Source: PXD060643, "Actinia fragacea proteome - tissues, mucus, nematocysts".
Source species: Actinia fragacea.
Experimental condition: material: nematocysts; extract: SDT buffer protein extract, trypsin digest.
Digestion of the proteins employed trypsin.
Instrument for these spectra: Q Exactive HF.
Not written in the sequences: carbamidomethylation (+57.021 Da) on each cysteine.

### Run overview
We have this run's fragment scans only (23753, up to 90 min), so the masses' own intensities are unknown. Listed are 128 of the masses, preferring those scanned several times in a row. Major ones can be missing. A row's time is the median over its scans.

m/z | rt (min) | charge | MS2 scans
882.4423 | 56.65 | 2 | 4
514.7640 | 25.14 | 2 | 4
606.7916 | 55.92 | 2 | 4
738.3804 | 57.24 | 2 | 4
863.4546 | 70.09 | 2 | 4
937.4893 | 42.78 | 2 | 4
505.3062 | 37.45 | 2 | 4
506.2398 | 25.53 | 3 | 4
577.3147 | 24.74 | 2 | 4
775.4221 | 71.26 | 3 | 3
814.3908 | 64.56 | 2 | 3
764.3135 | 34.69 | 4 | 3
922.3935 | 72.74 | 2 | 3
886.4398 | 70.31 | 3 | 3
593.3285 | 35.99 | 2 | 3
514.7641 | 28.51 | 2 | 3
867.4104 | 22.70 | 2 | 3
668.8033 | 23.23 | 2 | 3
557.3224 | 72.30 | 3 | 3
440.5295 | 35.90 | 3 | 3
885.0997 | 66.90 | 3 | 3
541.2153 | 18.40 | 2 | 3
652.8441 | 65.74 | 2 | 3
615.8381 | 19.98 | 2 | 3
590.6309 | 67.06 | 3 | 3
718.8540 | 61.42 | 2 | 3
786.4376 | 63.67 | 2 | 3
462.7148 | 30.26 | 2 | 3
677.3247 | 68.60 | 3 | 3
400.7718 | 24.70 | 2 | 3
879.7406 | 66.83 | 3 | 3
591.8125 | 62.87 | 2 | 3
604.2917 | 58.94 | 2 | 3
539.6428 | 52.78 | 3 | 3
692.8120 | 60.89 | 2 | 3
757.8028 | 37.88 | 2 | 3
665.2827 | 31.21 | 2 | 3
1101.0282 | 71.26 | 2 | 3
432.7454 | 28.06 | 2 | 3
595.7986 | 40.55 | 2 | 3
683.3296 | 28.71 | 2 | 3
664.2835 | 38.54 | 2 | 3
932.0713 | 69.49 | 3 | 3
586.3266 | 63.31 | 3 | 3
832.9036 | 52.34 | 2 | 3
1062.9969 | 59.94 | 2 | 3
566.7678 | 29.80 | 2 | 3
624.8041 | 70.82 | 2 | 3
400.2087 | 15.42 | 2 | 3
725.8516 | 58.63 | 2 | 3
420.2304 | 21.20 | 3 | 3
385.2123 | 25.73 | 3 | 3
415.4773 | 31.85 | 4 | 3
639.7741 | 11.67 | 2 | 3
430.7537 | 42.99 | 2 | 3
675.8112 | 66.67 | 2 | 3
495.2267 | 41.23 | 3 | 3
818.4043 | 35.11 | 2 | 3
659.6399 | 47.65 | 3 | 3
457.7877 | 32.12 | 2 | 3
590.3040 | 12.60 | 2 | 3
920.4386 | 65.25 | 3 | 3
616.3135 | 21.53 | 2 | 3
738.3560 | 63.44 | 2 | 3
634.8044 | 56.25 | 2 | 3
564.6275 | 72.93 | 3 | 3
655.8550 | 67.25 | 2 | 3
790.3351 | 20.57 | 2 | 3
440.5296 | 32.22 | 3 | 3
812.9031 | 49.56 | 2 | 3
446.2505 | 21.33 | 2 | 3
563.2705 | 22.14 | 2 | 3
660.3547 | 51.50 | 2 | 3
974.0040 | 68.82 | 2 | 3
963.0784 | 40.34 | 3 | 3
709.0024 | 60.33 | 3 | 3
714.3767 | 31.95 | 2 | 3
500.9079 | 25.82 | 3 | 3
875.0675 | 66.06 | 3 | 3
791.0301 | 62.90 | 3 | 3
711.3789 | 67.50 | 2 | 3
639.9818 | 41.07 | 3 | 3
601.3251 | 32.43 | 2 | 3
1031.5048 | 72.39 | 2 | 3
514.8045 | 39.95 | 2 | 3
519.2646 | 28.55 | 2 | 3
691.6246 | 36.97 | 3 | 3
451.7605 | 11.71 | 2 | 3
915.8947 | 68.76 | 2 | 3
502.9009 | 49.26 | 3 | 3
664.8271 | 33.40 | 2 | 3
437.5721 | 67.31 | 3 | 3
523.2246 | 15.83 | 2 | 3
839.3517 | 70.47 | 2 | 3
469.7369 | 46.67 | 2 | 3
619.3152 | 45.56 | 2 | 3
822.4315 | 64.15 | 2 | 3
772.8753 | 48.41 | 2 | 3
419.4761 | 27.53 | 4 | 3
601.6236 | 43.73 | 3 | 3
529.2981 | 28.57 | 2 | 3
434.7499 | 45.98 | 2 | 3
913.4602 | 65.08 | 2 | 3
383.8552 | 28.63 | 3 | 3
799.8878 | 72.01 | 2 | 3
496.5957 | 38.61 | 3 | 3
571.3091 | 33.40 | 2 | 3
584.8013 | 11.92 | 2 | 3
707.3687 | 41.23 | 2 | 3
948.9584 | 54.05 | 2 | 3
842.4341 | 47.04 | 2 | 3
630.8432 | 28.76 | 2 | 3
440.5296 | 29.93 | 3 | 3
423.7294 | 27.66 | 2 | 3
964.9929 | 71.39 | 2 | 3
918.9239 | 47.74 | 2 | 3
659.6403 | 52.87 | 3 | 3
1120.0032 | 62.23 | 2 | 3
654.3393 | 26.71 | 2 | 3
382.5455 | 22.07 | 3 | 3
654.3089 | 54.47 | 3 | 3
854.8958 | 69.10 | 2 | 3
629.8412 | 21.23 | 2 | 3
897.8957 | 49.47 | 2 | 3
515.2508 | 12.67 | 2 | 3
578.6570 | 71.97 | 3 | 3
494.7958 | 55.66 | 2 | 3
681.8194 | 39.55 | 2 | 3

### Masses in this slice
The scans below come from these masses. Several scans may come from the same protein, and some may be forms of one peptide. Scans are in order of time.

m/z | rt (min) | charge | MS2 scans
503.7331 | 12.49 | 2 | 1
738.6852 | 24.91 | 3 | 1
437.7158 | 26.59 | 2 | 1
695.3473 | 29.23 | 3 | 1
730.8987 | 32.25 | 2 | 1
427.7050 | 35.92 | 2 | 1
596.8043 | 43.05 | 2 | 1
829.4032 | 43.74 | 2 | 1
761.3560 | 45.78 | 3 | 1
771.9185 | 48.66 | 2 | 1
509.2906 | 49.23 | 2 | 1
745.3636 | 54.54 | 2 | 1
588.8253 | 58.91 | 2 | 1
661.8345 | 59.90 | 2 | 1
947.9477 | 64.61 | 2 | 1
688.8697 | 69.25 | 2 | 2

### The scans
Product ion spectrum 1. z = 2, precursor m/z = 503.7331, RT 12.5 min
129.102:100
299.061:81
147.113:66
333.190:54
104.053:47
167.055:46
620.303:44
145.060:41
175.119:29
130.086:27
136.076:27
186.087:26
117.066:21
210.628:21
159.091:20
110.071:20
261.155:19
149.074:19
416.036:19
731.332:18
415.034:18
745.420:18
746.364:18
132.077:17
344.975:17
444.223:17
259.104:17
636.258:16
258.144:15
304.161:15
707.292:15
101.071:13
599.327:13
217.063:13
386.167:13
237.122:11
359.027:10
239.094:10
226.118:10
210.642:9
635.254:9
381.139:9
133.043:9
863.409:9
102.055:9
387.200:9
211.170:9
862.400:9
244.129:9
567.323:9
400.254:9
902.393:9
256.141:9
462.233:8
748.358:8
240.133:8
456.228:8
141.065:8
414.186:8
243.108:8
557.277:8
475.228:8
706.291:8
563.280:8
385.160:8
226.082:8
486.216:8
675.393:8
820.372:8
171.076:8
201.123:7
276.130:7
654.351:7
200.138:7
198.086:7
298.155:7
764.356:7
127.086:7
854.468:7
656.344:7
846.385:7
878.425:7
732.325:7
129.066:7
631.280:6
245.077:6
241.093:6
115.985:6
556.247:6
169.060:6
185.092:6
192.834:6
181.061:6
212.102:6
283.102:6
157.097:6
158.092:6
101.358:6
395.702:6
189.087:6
Ranking: {"SGNQGTEWK": "99%"}
Annotated peaks:
- 101.071: imm. Q
- 102.055: imm. E
- 117.066: a2
- 129.102: y1-H2O
- 130.086: y1-NH3
- 145.060: b2
- 147.113: y1
- 159.091: imm. W
- 241.093: b3-H2O
- 259.104: b3
- 333.190: y2
- 444.223: y3-H2O
- 462.233: y3
- 563.280: y4
- 620.303: y5
- 731.332: y6-NH3
- 748.358: y6
- 862.400: y7
- 863.409: y7 isotope
- 902.393: y8-NH3

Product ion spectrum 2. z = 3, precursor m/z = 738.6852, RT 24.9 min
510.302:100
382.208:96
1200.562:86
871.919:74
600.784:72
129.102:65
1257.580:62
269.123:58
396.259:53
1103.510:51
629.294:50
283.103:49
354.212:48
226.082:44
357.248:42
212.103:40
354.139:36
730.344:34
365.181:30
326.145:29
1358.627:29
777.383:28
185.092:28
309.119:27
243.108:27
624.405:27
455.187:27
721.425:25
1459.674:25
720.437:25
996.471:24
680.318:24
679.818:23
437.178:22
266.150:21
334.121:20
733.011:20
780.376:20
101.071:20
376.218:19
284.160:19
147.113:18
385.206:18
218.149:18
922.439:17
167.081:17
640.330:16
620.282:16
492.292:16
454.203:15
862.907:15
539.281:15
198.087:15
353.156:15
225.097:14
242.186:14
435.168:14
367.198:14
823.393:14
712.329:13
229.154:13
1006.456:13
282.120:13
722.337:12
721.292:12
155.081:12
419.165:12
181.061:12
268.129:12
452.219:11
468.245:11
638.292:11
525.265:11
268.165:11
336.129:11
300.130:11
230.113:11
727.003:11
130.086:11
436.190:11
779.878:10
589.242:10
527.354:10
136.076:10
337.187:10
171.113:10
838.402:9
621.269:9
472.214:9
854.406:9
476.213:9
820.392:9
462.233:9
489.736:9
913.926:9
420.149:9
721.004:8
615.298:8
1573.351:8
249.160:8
Ranking: {"QNGATPSVTTGPPNDHTYGTAK": "99%"}
Annotated peaks:
- 101.071: a1
- 129.102: y1-H2O
- 130.086: y1-NH3
- 136.076: imm. Y
- 147.113: y1
- 155.081: int GP
- 167.081: int PS-H2O
- 185.092: int PS
- 212.103: int PN
- 218.149: y2
- 225.097: b2-H2O
- 226.082: b2-NH3
- 230.113: int GAT
- 243.108: b2
- 266.150: int PSV-H2O
- 282.120: b3-H2O
- 283.103: b3-NH3
- 284.160: int PSV
- 300.130: b3
- 353.156: b4-H2O
- 354.139: b4-NH3
- 376.218: y4
- 385.206: int TPSV
- 454.203: b5-H2O
- 455.187: b5-NH3
- 472.214: b5
- 539.281: y5
- 600.784: y11++
- 629.294: y12++
- 638.292: b7-H2O
- 640.330: y6
- 679.818: y13++
- 680.318: y13++ isotope
- 730.344: y14++
- 733.011: precursor-NH3+++
- 777.383: y7
- 779.878: y15++
- 823.393: y16++
- 862.907: y17-H2O++
- 871.919: y17++
- 913.926: y18-NH3++
- 922.439: y18++
- 996.471: b11-H2O
- 1006.456: y9
- 1103.510: y10
- 1200.562: y11
- 1257.580: y12
- 1358.627: y13
- 1459.674: y14

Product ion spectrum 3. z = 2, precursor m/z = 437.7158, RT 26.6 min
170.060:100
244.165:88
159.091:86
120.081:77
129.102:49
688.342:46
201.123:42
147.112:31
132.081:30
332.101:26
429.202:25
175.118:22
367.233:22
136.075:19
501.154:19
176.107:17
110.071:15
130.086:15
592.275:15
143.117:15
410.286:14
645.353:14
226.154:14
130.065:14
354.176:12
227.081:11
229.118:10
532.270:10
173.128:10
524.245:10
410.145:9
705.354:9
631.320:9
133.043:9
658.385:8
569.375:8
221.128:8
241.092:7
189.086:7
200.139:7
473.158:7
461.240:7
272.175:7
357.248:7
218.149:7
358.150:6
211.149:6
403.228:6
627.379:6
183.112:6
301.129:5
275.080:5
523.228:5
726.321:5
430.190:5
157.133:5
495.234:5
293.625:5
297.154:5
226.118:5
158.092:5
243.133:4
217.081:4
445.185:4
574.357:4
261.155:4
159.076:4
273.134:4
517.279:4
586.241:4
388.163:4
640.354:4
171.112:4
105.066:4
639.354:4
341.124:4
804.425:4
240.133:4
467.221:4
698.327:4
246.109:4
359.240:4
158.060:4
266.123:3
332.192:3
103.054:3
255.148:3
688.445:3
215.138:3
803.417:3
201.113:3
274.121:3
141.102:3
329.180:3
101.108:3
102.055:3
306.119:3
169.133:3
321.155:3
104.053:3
Ranking: {"WGNCIPK": "99%"}
Annotated peaks:
- 101.108: imm. K
- 129.102: y1-H2O
- 130.086: y1-NH3
- 133.043: imm. C(cam)
- 147.112: y1
- 159.091: imm. W
- 226.154: y2-H2O
- 244.165: y2
- 332.101: int GNC
- 341.124: b3-NH3
- 357.248: y3
- 358.150: b3
- 388.163: int NCI
- 429.202: precursor-NH3++
- 445.185: int GNCI
- 501.154: b4-NH3
- 517.279: y4
- 631.320: y5
- 688.342: y6

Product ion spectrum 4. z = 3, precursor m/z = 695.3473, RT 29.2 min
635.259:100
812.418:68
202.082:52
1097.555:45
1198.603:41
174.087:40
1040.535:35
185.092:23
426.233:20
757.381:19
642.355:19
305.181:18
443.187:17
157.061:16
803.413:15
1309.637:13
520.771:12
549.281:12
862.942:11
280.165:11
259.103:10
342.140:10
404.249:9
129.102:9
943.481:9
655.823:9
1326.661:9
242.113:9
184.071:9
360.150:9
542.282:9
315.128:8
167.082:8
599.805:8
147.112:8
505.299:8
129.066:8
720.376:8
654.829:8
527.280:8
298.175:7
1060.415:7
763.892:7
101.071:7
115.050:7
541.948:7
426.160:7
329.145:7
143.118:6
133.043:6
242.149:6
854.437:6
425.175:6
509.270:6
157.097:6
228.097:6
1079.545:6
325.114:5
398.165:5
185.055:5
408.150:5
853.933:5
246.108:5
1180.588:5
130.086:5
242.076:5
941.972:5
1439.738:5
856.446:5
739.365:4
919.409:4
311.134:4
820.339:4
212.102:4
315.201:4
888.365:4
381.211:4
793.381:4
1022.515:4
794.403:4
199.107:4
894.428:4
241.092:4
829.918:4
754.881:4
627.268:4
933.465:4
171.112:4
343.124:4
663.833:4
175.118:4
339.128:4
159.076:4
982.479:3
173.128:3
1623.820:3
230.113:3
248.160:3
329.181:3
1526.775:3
Ranking: {"NSGTTPSLQTGPSVDHTVGTK": "99%"}
Annotated peaks:
- 101.071: imm. Q
- 129.102: y1-H2O
- 130.086: y1-NH3
- 147.112: y1
- 157.097: int VG
- 159.076: int GT
- 167.082: int PS-H2O
- 171.112: int TP-CO
- 174.087: a2
- 184.071: b2-H2O
- 185.055: b2-NH3
- 185.092: int PS
- 199.107: int TP
- 202.082: b2
- 212.102: int QT-H2O
- 228.097: int SGT-H2O
- 230.113: int QT
- 241.092: b3-H2O
- 242.076: b3-NH3
- 242.113: int GPS
- 242.149: int LQ
- 246.108: int SGT
- 248.160: y2
- 259.103: b3
- 280.165: int PSL-H2O
- 298.175: int PSL
- 305.181: y3
- 329.181: int SLQ
- 342.140: b4-H2O
- 343.124: b4-NH3
- 360.150: b4
- 404.249: y4
- 426.233: int PSLQ
- 443.187: b5-H2O
- 505.299: y5
- 520.771: y10++
- 527.280: int PSLQT
- 549.281: y11++
- 599.805: y12++
- 627.268: b7-H2O
- 642.355: y6
- 654.829: y13-H2O++
- 663.833: y13++
- 720.376: y14++
- 739.365: y7-H2O
- 754.881: y15-H2O++
- 757.381: y7
- 763.892: y15++
- 803.413: y16-H2O++
- 812.418: y16++
- 853.933: y17-H2O++
- 854.437: y17-H2O++ isotope
- 856.446: y8
- 862.942: y17++
- 933.465: y19-NH3++
- 941.972: y19++
- 943.481: y9
- 1022.515: y10-H2O
- 1040.535: y10
- 1079.545: y11-H2O
- 1097.555: y11
- 1180.588: y12-H2O
- 1198.603: y12
- 1309.637: b14-H2O
- 1326.661: y13
- 1439.738: y14
- 1526.775: y15
- 1623.820: y16

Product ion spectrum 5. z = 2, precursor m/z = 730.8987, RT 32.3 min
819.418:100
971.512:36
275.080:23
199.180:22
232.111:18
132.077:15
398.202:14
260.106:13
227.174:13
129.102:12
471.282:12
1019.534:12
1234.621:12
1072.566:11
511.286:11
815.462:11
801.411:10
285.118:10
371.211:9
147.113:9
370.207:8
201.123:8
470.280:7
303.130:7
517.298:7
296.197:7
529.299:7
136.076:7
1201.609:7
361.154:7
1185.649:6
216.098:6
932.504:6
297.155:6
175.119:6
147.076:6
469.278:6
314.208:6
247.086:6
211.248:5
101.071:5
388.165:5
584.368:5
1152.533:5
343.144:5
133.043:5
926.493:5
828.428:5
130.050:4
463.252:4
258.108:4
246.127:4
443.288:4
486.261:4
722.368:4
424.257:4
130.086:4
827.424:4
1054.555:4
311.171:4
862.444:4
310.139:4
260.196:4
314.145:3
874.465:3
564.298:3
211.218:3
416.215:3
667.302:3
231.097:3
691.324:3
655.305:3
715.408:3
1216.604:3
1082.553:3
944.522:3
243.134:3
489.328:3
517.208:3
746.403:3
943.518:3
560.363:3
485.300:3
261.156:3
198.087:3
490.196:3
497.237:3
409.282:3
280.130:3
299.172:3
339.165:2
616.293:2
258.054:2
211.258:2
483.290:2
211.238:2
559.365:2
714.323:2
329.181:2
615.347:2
Ranking: {"IISQSIPGTTGTTGK": "99%"}
Annotated peaks:
- 101.071: imm. Q
- 129.102: y1-H2O
- 130.086: y1-NH3
- 147.113: y1
- 199.180: a2
- 227.174: b2
- 285.118: int SQS-H2O
- 296.197: b3-H2O
- 303.130: int SQS
- 311.171: int ISQ-H2O
- 314.208: b3
- 329.181: int ISQ
- 416.215: int ISQS
- 424.257: b4-H2O
- 463.252: y5
- 511.286: b5-H2O
- 529.299: b5
- 564.298: y6
- 722.368: y8
- 801.411: y9-H2O
- 819.418: y9
- 932.504: y10
- 1019.534: y11
- 1216.604: y13-H2O
- 1234.621: y13

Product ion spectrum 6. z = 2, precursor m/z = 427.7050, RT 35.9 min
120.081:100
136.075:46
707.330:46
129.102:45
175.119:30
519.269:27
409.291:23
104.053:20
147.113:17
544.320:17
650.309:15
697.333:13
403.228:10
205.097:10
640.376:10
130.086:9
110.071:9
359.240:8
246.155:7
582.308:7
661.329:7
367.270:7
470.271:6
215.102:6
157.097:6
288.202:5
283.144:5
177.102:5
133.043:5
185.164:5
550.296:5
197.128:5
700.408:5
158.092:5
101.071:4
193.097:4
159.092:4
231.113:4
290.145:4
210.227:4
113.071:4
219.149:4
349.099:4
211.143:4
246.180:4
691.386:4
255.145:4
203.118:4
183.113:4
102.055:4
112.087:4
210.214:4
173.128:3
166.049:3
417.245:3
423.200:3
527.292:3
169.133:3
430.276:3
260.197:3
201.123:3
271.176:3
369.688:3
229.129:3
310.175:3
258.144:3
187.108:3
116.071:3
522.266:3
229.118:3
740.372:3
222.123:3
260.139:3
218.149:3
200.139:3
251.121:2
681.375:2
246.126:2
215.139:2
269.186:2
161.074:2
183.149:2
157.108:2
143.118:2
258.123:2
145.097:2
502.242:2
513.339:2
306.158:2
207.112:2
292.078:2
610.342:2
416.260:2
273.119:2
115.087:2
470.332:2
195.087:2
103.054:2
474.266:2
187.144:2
Ranking: {"FGMCIAR": "99%"}
Annotated peaks:
- 104.053: imm. M
- 112.087: imm. R-NH3
- 120.081: imm. F
- 133.043: imm. C(cam)
- 157.108: y1-H2O
- 158.092: y1-NH3
- 175.119: y1
- 177.102: a2
- 205.097: b2
- 229.129: y2-NH3
- 246.155: y2
- 260.139: y4++
- 349.099: int GMC
- 359.240: y3
- 502.242: y4-NH3
- 519.269: y4
- 650.309: y5
- 707.330: y6

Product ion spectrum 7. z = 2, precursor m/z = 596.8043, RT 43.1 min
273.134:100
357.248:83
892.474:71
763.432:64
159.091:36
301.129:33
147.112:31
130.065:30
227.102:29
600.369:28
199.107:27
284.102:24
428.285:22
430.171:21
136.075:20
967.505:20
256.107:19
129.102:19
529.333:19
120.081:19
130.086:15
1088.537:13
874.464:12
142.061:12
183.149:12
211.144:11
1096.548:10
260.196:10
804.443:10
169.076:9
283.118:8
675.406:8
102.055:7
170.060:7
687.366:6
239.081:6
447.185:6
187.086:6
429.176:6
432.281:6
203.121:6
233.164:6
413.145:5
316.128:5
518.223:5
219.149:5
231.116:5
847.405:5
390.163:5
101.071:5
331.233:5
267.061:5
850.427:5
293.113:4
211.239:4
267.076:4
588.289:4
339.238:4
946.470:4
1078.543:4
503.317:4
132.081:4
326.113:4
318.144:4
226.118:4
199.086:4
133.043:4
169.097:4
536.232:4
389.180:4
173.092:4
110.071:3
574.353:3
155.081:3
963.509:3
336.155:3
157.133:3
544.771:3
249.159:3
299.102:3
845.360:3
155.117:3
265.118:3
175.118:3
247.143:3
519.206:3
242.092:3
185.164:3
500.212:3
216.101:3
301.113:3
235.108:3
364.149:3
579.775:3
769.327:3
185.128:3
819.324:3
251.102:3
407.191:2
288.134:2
Ranking: {"NWEYATAPIK": "99%"}
Annotated peaks:
- 102.055: imm. E
- 129.102: y1-H2O
- 130.086: y1-NH3
- 136.075: imm. Y
- 147.112: y1
- 155.081: int AT-H2O
- 159.091: imm. W
- 169.097: int AP
- 173.092: int AT
- 183.149: int PI-CO
- 211.144: int PI
- 235.108: int YA
- 260.196: y2
- 265.118: int EY-CO
- 273.134: a2
- 283.118: b2-H2O
- 284.102: b2-NH3
- 288.134: int WE-CO
- 293.113: int EY
- 301.129: b2
- 316.128: int WE
- 318.144: int YAT-H2O
- 336.155: int YAT
- 339.238: y3-H2O
- 357.248: y3
- 364.149: int EYA
- 407.191: int YATA
- 413.145: b3-NH3
- 428.285: y4
- 430.171: b3
- 529.333: y5
- 588.289: precursor-NH3++
- 600.369: y6
- 763.432: y7
- 819.324: b7-NH3
- 874.464: y8-H2O
- 892.474: y8

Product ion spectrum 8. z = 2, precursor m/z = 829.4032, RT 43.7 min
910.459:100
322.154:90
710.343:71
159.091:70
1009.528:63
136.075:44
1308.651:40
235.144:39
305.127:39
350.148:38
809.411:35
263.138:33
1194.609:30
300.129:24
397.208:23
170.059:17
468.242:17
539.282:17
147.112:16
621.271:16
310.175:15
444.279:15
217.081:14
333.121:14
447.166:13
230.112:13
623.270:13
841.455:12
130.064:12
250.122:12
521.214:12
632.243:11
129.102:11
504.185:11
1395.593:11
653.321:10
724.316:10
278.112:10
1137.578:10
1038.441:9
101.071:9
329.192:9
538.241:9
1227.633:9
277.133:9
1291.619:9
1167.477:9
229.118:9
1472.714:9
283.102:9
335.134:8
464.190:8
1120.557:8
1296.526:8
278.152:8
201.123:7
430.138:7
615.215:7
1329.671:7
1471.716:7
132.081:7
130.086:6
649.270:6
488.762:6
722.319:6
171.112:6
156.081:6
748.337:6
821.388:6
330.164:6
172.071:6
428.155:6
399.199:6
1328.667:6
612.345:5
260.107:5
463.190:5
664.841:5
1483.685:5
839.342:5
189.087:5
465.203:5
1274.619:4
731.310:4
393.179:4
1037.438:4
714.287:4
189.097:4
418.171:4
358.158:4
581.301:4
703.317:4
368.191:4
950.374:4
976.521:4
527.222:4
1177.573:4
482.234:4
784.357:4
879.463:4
Ranking: {"WYNGQVTVGNAASYK": "99%"}
Annotated peaks:
- 101.071: imm. Q
- 129.102: y1-H2O
- 130.086: y1-NH3
- 136.075: imm. Y
- 147.112: y1
- 159.091: imm. W
- 172.071: int NG
- 201.123: int VT
- 230.112: int AAS
- 278.112: int YN
- 300.129: int NGQ
- 310.175: y2
- 322.154: a2
- 335.134: int YNG
- 350.148: b2
- 397.208: y3
- 399.199: int NGQV
- 447.166: b3-NH3
- 463.190: int YNGQ
- 464.190: b3
- 468.242: y4
- 504.185: b4-NH3
- 521.214: b4
- 539.282: y5
- 621.271: a5
- 632.243: b5-NH3
- 649.270: b5
- 653.321: y6
- 710.343: y7
- 731.310: b6-NH3
- 748.337: b6
- 809.411: y8
- 910.459: y9
- 1009.528: y10
- 1120.557: y11-NH3
- 1137.578: y11
- 1177.573: y12-NH3
- 1194.609: y12
- 1291.619: y13-NH3
- 1308.651: y13
- 1471.716: y14
- 1472.714: y14 isotope

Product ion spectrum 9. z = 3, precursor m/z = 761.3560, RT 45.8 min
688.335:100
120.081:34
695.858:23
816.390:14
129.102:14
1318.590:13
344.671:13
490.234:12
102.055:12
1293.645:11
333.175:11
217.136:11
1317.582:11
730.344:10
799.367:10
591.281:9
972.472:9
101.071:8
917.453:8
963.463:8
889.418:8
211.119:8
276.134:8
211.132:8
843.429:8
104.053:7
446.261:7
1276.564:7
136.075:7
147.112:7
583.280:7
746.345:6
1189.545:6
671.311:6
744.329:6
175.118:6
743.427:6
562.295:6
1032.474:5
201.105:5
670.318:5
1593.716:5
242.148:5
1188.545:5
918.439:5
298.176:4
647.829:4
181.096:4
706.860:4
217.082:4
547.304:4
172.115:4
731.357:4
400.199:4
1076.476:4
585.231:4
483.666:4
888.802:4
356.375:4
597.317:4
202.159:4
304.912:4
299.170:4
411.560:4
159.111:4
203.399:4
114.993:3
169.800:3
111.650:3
Ranking: {"KPGDNAFLESEEFQPTGSNGR as its M+2 isotope": "99%"}
Annotated peaks:
- 101.071: imm. Q
- 102.055: imm. E
- 120.081: imm. F
- 175.118: y1
- 217.082: int ES
- 276.134: int FQ
- 344.671: y7++
- 490.234: y5
- 583.280: b6
- 591.281: y6
- 670.318: y7-H2O
- 671.311: y7-NH3
- 688.335: y7
- 730.344: b7
- 799.367: y8-NH3
- 816.390: y8
- 843.429: b8
- 963.463: y9
- 972.472: b9
- 1076.476: y20++
- 1188.545: b11
- 1189.545: b11 isotope
- 1317.582: b12
- 1318.590: b12 isotope

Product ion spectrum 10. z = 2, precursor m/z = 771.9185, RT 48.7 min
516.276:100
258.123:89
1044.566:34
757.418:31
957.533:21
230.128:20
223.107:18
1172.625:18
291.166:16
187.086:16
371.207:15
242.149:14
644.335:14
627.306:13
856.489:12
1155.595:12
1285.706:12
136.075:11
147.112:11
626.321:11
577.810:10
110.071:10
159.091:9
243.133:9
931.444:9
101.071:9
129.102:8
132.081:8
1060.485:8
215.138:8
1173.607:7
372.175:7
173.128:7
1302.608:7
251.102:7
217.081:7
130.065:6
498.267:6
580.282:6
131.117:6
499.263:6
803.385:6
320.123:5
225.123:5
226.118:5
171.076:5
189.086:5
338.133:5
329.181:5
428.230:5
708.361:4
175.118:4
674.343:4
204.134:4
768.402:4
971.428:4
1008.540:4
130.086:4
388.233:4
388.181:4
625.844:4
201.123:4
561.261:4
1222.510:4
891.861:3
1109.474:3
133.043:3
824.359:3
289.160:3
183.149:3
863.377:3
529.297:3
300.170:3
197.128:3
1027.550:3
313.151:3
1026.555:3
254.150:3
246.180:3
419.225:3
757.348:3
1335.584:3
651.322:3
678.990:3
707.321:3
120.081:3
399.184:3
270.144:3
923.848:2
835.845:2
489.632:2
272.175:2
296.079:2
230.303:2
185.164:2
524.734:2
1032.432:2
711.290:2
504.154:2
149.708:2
Ranking: {"AWLQSTVIQPQSGK": "99%"}
Annotated peaks:
- 101.071: imm. Q
- 129.102: y1-H2O
- 130.086: y1-NH3
- 147.112: y1
- 159.091: imm. W
- 171.076: int ST-H2O
- 173.128: int TV-CO
- 189.086: int ST
- 201.123: int TV
- 204.134: y2
- 226.118: int QP
- 230.128: a2
- 242.149: int LQ
- 258.123: b2
- 272.175: int WL-CO
- 291.166: y3
- 300.170: int WL
- 313.151: int PQS
- 329.181: int LQS
- 371.207: b3
- 419.225: y4
- 428.230: int WLQ
- 498.267: y5-H2O
- 499.263: b4
- 516.276: y5
- 577.810: y11-H2O++
- 626.321: y6-H2O
- 627.306: y6-NH3
- 644.335: y6
- 757.418: y7
- 768.402: b7-H2O
- 856.489: y8
- 957.533: y9
- 1026.555: y10-H2O
- 1027.550: b9
- 1044.566: y10
- 1155.595: y11-NH3
- 1172.625: y11
- 1285.706: y12
Looks chimeric with: IEELEQELEQER, charge 2, m/z 772.87; its peaks: y1 175.118, b2 243.133, b3 372.175, y4 561.261, y5 674.343, y6 803.385, y7 931.444, y8 1060.485, y10 1302.608

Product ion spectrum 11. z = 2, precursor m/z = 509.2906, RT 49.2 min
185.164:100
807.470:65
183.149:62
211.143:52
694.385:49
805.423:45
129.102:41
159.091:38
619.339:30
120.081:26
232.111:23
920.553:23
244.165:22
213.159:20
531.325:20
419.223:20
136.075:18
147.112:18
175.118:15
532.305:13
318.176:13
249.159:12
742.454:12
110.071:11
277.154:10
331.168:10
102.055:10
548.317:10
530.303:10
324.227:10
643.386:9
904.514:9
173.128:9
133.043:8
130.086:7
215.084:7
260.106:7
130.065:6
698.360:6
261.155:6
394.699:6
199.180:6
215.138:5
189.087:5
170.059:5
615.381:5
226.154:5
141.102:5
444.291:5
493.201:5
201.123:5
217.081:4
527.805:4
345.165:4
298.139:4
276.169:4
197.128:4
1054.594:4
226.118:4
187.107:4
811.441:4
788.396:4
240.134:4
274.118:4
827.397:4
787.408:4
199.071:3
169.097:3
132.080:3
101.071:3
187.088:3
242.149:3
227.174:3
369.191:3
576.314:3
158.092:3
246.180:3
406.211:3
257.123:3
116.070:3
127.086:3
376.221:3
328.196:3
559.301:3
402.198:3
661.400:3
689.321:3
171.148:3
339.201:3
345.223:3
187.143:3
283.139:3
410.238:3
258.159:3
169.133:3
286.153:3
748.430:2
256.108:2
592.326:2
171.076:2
Ranking: {"LVWSLTGNK": "99%"}
Annotated peaks:
- 129.102: y1-H2O
- 130.086: y1-NH3
- 147.112: y1
- 159.091: imm. W
- 185.164: a2
- 213.159: b2
- 261.155: y2
- 318.176: y3
- 394.699: y7-NH3++
- 402.198: y4-NH3
- 419.223: y4
- 532.305: y5
- 619.339: y6
- 787.408: y7-H2O
- 788.396: y7-NH3
- 805.423: y7
Looks chimeric with: PLLYSVVAR, charge 2, m/z 509.31; its peaks: y1 175.118, b2 211.143, b3 324.227, y3 345.223, y4 444.291, y5 531.325, y6 694.385, y7 807.470, y8 920.553

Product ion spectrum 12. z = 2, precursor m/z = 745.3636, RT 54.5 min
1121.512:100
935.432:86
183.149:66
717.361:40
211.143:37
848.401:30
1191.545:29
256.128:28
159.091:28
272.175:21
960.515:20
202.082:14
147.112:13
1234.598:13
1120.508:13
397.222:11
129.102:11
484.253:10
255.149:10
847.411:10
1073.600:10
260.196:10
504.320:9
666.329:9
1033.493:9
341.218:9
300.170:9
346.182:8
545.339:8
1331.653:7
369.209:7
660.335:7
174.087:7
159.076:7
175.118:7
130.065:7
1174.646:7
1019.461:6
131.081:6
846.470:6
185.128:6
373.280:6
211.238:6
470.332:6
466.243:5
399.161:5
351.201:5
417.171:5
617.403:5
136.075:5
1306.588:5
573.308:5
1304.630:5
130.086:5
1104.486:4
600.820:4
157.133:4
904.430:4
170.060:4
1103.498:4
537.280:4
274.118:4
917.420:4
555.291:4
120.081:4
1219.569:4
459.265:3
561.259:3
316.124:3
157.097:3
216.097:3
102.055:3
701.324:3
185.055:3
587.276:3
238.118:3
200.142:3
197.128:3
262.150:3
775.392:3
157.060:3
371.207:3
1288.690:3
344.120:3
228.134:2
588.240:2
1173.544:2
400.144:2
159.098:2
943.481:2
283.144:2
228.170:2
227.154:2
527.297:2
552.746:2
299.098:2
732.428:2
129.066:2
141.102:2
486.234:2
Ranking: {"SAPIWSMGSNLGNR": "99%"}
Annotated peaks:
- 131.081: a2
- 159.076: b2
- 159.091: imm. W
- 174.087: int SN-CO
- 175.118: y1
- 183.149: int PI-CO
- 202.082: int SN
- 211.143: int PI
- 228.134: a3
- 238.118: b3-H2O
- 256.128: b3
- 272.175: int IW-CO
- 274.118: int WS
- 300.170: int IW
- 341.218: a4
- 346.182: y3
- 351.201: b4-H2O
- 369.209: b4
- 397.222: int PIW
- 459.265: y4
- 484.253: int PIWS
- 527.297: a5
- 537.280: b5-H2O
- 552.746: y10-NH3++
- 555.291: b5
- 561.259: y10++
- 573.308: y5
- 660.335: y6
- 666.329: y12++
- 717.361: y7
- 848.401: y8
- 917.420: b9
- 935.432: y9
- 1103.498: y10-H2O
- 1104.486: y10-NH3
- 1121.512: y10
- 1234.598: y11
- 1331.653: y12

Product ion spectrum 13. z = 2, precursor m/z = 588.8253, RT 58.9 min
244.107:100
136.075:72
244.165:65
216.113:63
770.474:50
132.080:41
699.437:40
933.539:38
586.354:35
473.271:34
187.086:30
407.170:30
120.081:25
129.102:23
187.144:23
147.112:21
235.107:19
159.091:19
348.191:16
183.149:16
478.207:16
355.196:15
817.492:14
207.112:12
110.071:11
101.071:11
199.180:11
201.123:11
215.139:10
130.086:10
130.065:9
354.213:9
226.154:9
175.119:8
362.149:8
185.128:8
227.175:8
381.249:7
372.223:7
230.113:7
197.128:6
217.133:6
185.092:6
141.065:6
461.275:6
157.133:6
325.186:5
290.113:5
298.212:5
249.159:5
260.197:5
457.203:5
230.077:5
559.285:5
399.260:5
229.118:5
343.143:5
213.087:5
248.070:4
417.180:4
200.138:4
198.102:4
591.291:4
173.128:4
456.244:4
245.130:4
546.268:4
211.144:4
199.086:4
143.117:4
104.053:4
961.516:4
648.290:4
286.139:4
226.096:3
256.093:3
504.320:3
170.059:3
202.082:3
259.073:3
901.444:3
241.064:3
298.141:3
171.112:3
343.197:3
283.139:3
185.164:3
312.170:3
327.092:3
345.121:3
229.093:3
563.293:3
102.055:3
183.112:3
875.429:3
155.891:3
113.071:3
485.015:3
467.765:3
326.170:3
Ranking: {"GWYALITQPK": "99%"}
Annotated peaks:
- 101.071: imm. Q
- 129.102: y1-H2O
- 130.086: y1-NH3
- 136.075: imm. Y
- 147.112: y1
- 157.133: int AL-CO
- 159.091: imm. W
- 185.128: int AL
- 187.144: int IT-CO
- 197.128: int IT-H2O
- 199.180: int LI-CO
- 207.112: int YA-CO
- 215.139: int IT
- 216.113: a2
- 226.096: b2-H2O
- 226.154: y2-H2O
- 227.175: int LI
- 230.113: int TQ
- 235.107: int YA
- 244.107: b2
- 244.165: y2
- 298.212: int ALI
- 325.186: int ITQ-H2O
- 343.197: int ITQ
- 348.191: int YAL
- 354.213: y3-H2O
- 355.196: y3-NH3
- 372.223: y3
- 399.260: int ALIT
- 407.170: b3
- 456.244: y4-NH3
- 461.275: int YALI
- 473.271: y4
- 478.207: b4
- 563.293: a5
- 586.354: y5
- 591.291: b5
- 699.437: y6
- 770.474: y7
- 933.539: y8

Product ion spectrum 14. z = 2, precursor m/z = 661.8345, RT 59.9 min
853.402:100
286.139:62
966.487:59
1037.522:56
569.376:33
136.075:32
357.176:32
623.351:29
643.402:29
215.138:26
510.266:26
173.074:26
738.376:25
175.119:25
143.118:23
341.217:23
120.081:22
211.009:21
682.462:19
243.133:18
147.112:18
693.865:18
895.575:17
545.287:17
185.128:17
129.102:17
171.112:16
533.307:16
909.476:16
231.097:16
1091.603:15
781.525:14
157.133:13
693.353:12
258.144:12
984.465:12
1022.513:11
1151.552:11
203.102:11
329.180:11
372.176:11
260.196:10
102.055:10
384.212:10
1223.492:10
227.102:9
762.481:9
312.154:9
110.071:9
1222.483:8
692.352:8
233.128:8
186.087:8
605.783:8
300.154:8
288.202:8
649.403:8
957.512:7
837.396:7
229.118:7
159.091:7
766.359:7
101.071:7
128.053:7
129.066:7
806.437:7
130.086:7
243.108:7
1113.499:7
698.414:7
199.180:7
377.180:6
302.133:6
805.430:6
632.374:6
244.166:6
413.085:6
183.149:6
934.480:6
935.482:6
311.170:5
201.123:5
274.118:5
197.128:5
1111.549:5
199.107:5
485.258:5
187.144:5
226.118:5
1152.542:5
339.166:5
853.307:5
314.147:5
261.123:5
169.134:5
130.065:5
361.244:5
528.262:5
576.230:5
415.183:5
Ranking: {"GDIAIDDISFTR": "98%"}
Annotated peaks:
- 120.081: imm. F
- 175.119: y1
- 258.144: a3
- 286.139: b3
- 300.154: int DIA
- 329.180: a4
- 339.166: b4-H2O
- 357.176: b4
- 415.183: int AIDD
- 510.266: y4
- 623.351: y5
- 738.376: y6
- 853.402: y7
- 966.487: y8
- 1037.522: y9

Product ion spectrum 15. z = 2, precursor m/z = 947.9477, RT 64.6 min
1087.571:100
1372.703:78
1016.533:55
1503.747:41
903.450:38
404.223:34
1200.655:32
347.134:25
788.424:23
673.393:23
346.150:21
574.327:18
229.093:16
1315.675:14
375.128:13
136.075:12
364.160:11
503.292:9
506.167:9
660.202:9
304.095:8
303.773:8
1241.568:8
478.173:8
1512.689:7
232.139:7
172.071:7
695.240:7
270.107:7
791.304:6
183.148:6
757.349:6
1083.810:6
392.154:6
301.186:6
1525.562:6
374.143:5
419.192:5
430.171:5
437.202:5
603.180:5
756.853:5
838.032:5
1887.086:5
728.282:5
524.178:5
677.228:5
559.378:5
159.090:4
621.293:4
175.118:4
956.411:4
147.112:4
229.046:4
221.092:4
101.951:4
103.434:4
Ranking: {"GNGYMGDIALDDVAVTAGR": "99%"}
Annotated peaks:
- 136.075: imm. Y
- 172.071: b2
- 175.118: y1
- 221.092: int GY
- 229.093: b3
- 232.139: y2
- 304.095: int MGD
- 364.160: a4
- 374.143: b4-H2O
- 375.128: b4-NH3
- 392.154: b4
- 404.223: y4
- 503.292: y5
- 506.167: b5-NH3
- 574.327: y6
- 673.393: y7
- 677.228: b7-H2O
- 695.240: b7
- 788.424: y8
- 791.304: b8-NH3
- 903.450: y9
- 1016.533: y10
- 1087.571: y11
- 1200.655: y12
- 1315.675: y13
- 1372.703: y14
- 1503.747: y15

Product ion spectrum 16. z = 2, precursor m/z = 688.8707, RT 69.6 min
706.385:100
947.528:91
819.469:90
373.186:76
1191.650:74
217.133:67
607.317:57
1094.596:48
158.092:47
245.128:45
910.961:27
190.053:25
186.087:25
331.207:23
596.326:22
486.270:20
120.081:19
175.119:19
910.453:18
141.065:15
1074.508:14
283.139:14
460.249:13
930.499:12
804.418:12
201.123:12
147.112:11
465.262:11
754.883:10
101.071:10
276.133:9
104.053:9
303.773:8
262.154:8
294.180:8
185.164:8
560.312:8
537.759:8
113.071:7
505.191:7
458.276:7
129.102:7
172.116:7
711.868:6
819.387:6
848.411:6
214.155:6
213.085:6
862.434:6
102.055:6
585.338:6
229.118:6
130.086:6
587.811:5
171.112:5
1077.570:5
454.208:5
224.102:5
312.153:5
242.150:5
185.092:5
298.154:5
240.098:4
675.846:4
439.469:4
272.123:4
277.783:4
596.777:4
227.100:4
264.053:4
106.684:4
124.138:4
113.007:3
Ranking: {"NAPFQIVFEGVR": "99%"}
Annotated peaks:
- 101.071: imm. Q
- 102.055: imm. E
- 120.081: imm. F
- 158.092: a2
- 175.119: y1
- 186.087: b2
- 214.155: int QI-CO
- 217.133: int PF-CO
- 242.150: int QI
- 245.128: int PF
- 276.133: int FQ
- 283.139: b3
- 331.207: y3
- 373.186: int PFQ
- 460.249: y4
- 465.262: y8-H2O++
- 486.270: int PFQI
- 585.338: int PFQIV
- 587.811: y10-NH3++
- 596.326: y10++
- 607.317: y5
- 706.385: y6
- 819.469: y7
- 930.499: y8-NH3
- 947.528: y8
- 1077.570: y9-NH3
- 1094.596: y9
- 1191.650: y10

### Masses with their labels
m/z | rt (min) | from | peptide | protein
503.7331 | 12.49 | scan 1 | SGNQGTEWK | MAM and LDL-receptor class A domain-containing protein 2-like (A0A6P8I808)
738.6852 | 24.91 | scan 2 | QNGATPSVTTGPPNDHTYGTAK | MAM and LDL-receptor class A domain-containing protein 2-like (A0A6P8I808)
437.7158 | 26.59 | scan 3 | WGNCIPK | MAM and LDL-receptor class A domain-containing protein 2-like (A0A6P8I808)
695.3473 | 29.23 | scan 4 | NSGTTPSLQTGPSVDHTVGTK | MAM and LDL-receptor class A domain-containing protein 2-like (A0A6P8I808)
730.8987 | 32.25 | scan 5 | IISQSIPGTTGTTGK | MAM and LDL-receptor class A domain-containing protein 2-like (A0A6P8I808)
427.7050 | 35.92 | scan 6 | FGMCIAR | MAM and LDL-receptor class A domain-containing protein 2-like (A0A6P8I808)
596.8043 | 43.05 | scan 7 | NWEYATAPIK | MAM and LDL-receptor class A domain-containing protein 2-like (A0A6P8I808)
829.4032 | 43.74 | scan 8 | WYNGQVTVGNAASYK | MAM and LDL-receptor class A domain-containing protein 2-like (A0A6P8I808)
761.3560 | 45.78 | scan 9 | KPGDNAFLESEEFQPTGSNGR as its M+2 isotope | MAM and LDL-receptor class A domain-containing protein 2-like (A0A6P8I808)
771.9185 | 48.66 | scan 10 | AWLQSTVIQPQSGK | MAM and LDL-receptor class A domain-containing protein 2-like (A0A6P8I808)
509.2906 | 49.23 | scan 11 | LVWSLTGNK | MAM and LDL-receptor class A domain-containing protein 2-like (A0A6P8I808)
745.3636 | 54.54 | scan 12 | SAPIWSMGSNLGNR | MAM and LDL-receptor class A domain-containing protein 2-like (A0A6P8I808)
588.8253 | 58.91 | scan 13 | GWYALITQPK | MAM and LDL-receptor class A domain-containing protein 2-like (A0A6P8I808)
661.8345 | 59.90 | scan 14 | GDIAIDDISFTR | MAM and LDL-receptor class A domain-containing protein 2-like (A0A6P8I808)
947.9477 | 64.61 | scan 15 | GNGYMGDIALDDVAVTAGR | MAM and LDL-receptor class A domain-containing protein 2-like (A0A6P8I808)
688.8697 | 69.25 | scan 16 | NAPFQIVFEGVR | MAM and LDL-receptor class A domain-containing protein 2-like (A0A6P8I808)

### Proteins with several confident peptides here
- Scans 1, 2, 3, 4, 5, 6, 7, 8, 9, 10, 11, 12, 13, 14, 15 and 16: 16 peptides of MAM and LDL-receptor class A domain-containing protein 2-like (LOC116297172, A0A6P8I808, Actinia tenebrosa). These scans cover residues 116-122, 210-219, 601-609, 613-627, 753-767, 1322-1328, 1486-1497, 1586-1599, 1991-1999, 2020-2038, 2068-2089, 2233-2253, 2267-2287, 2326-2335, 2669-2682 and 2879-2890 of its 9520 residues.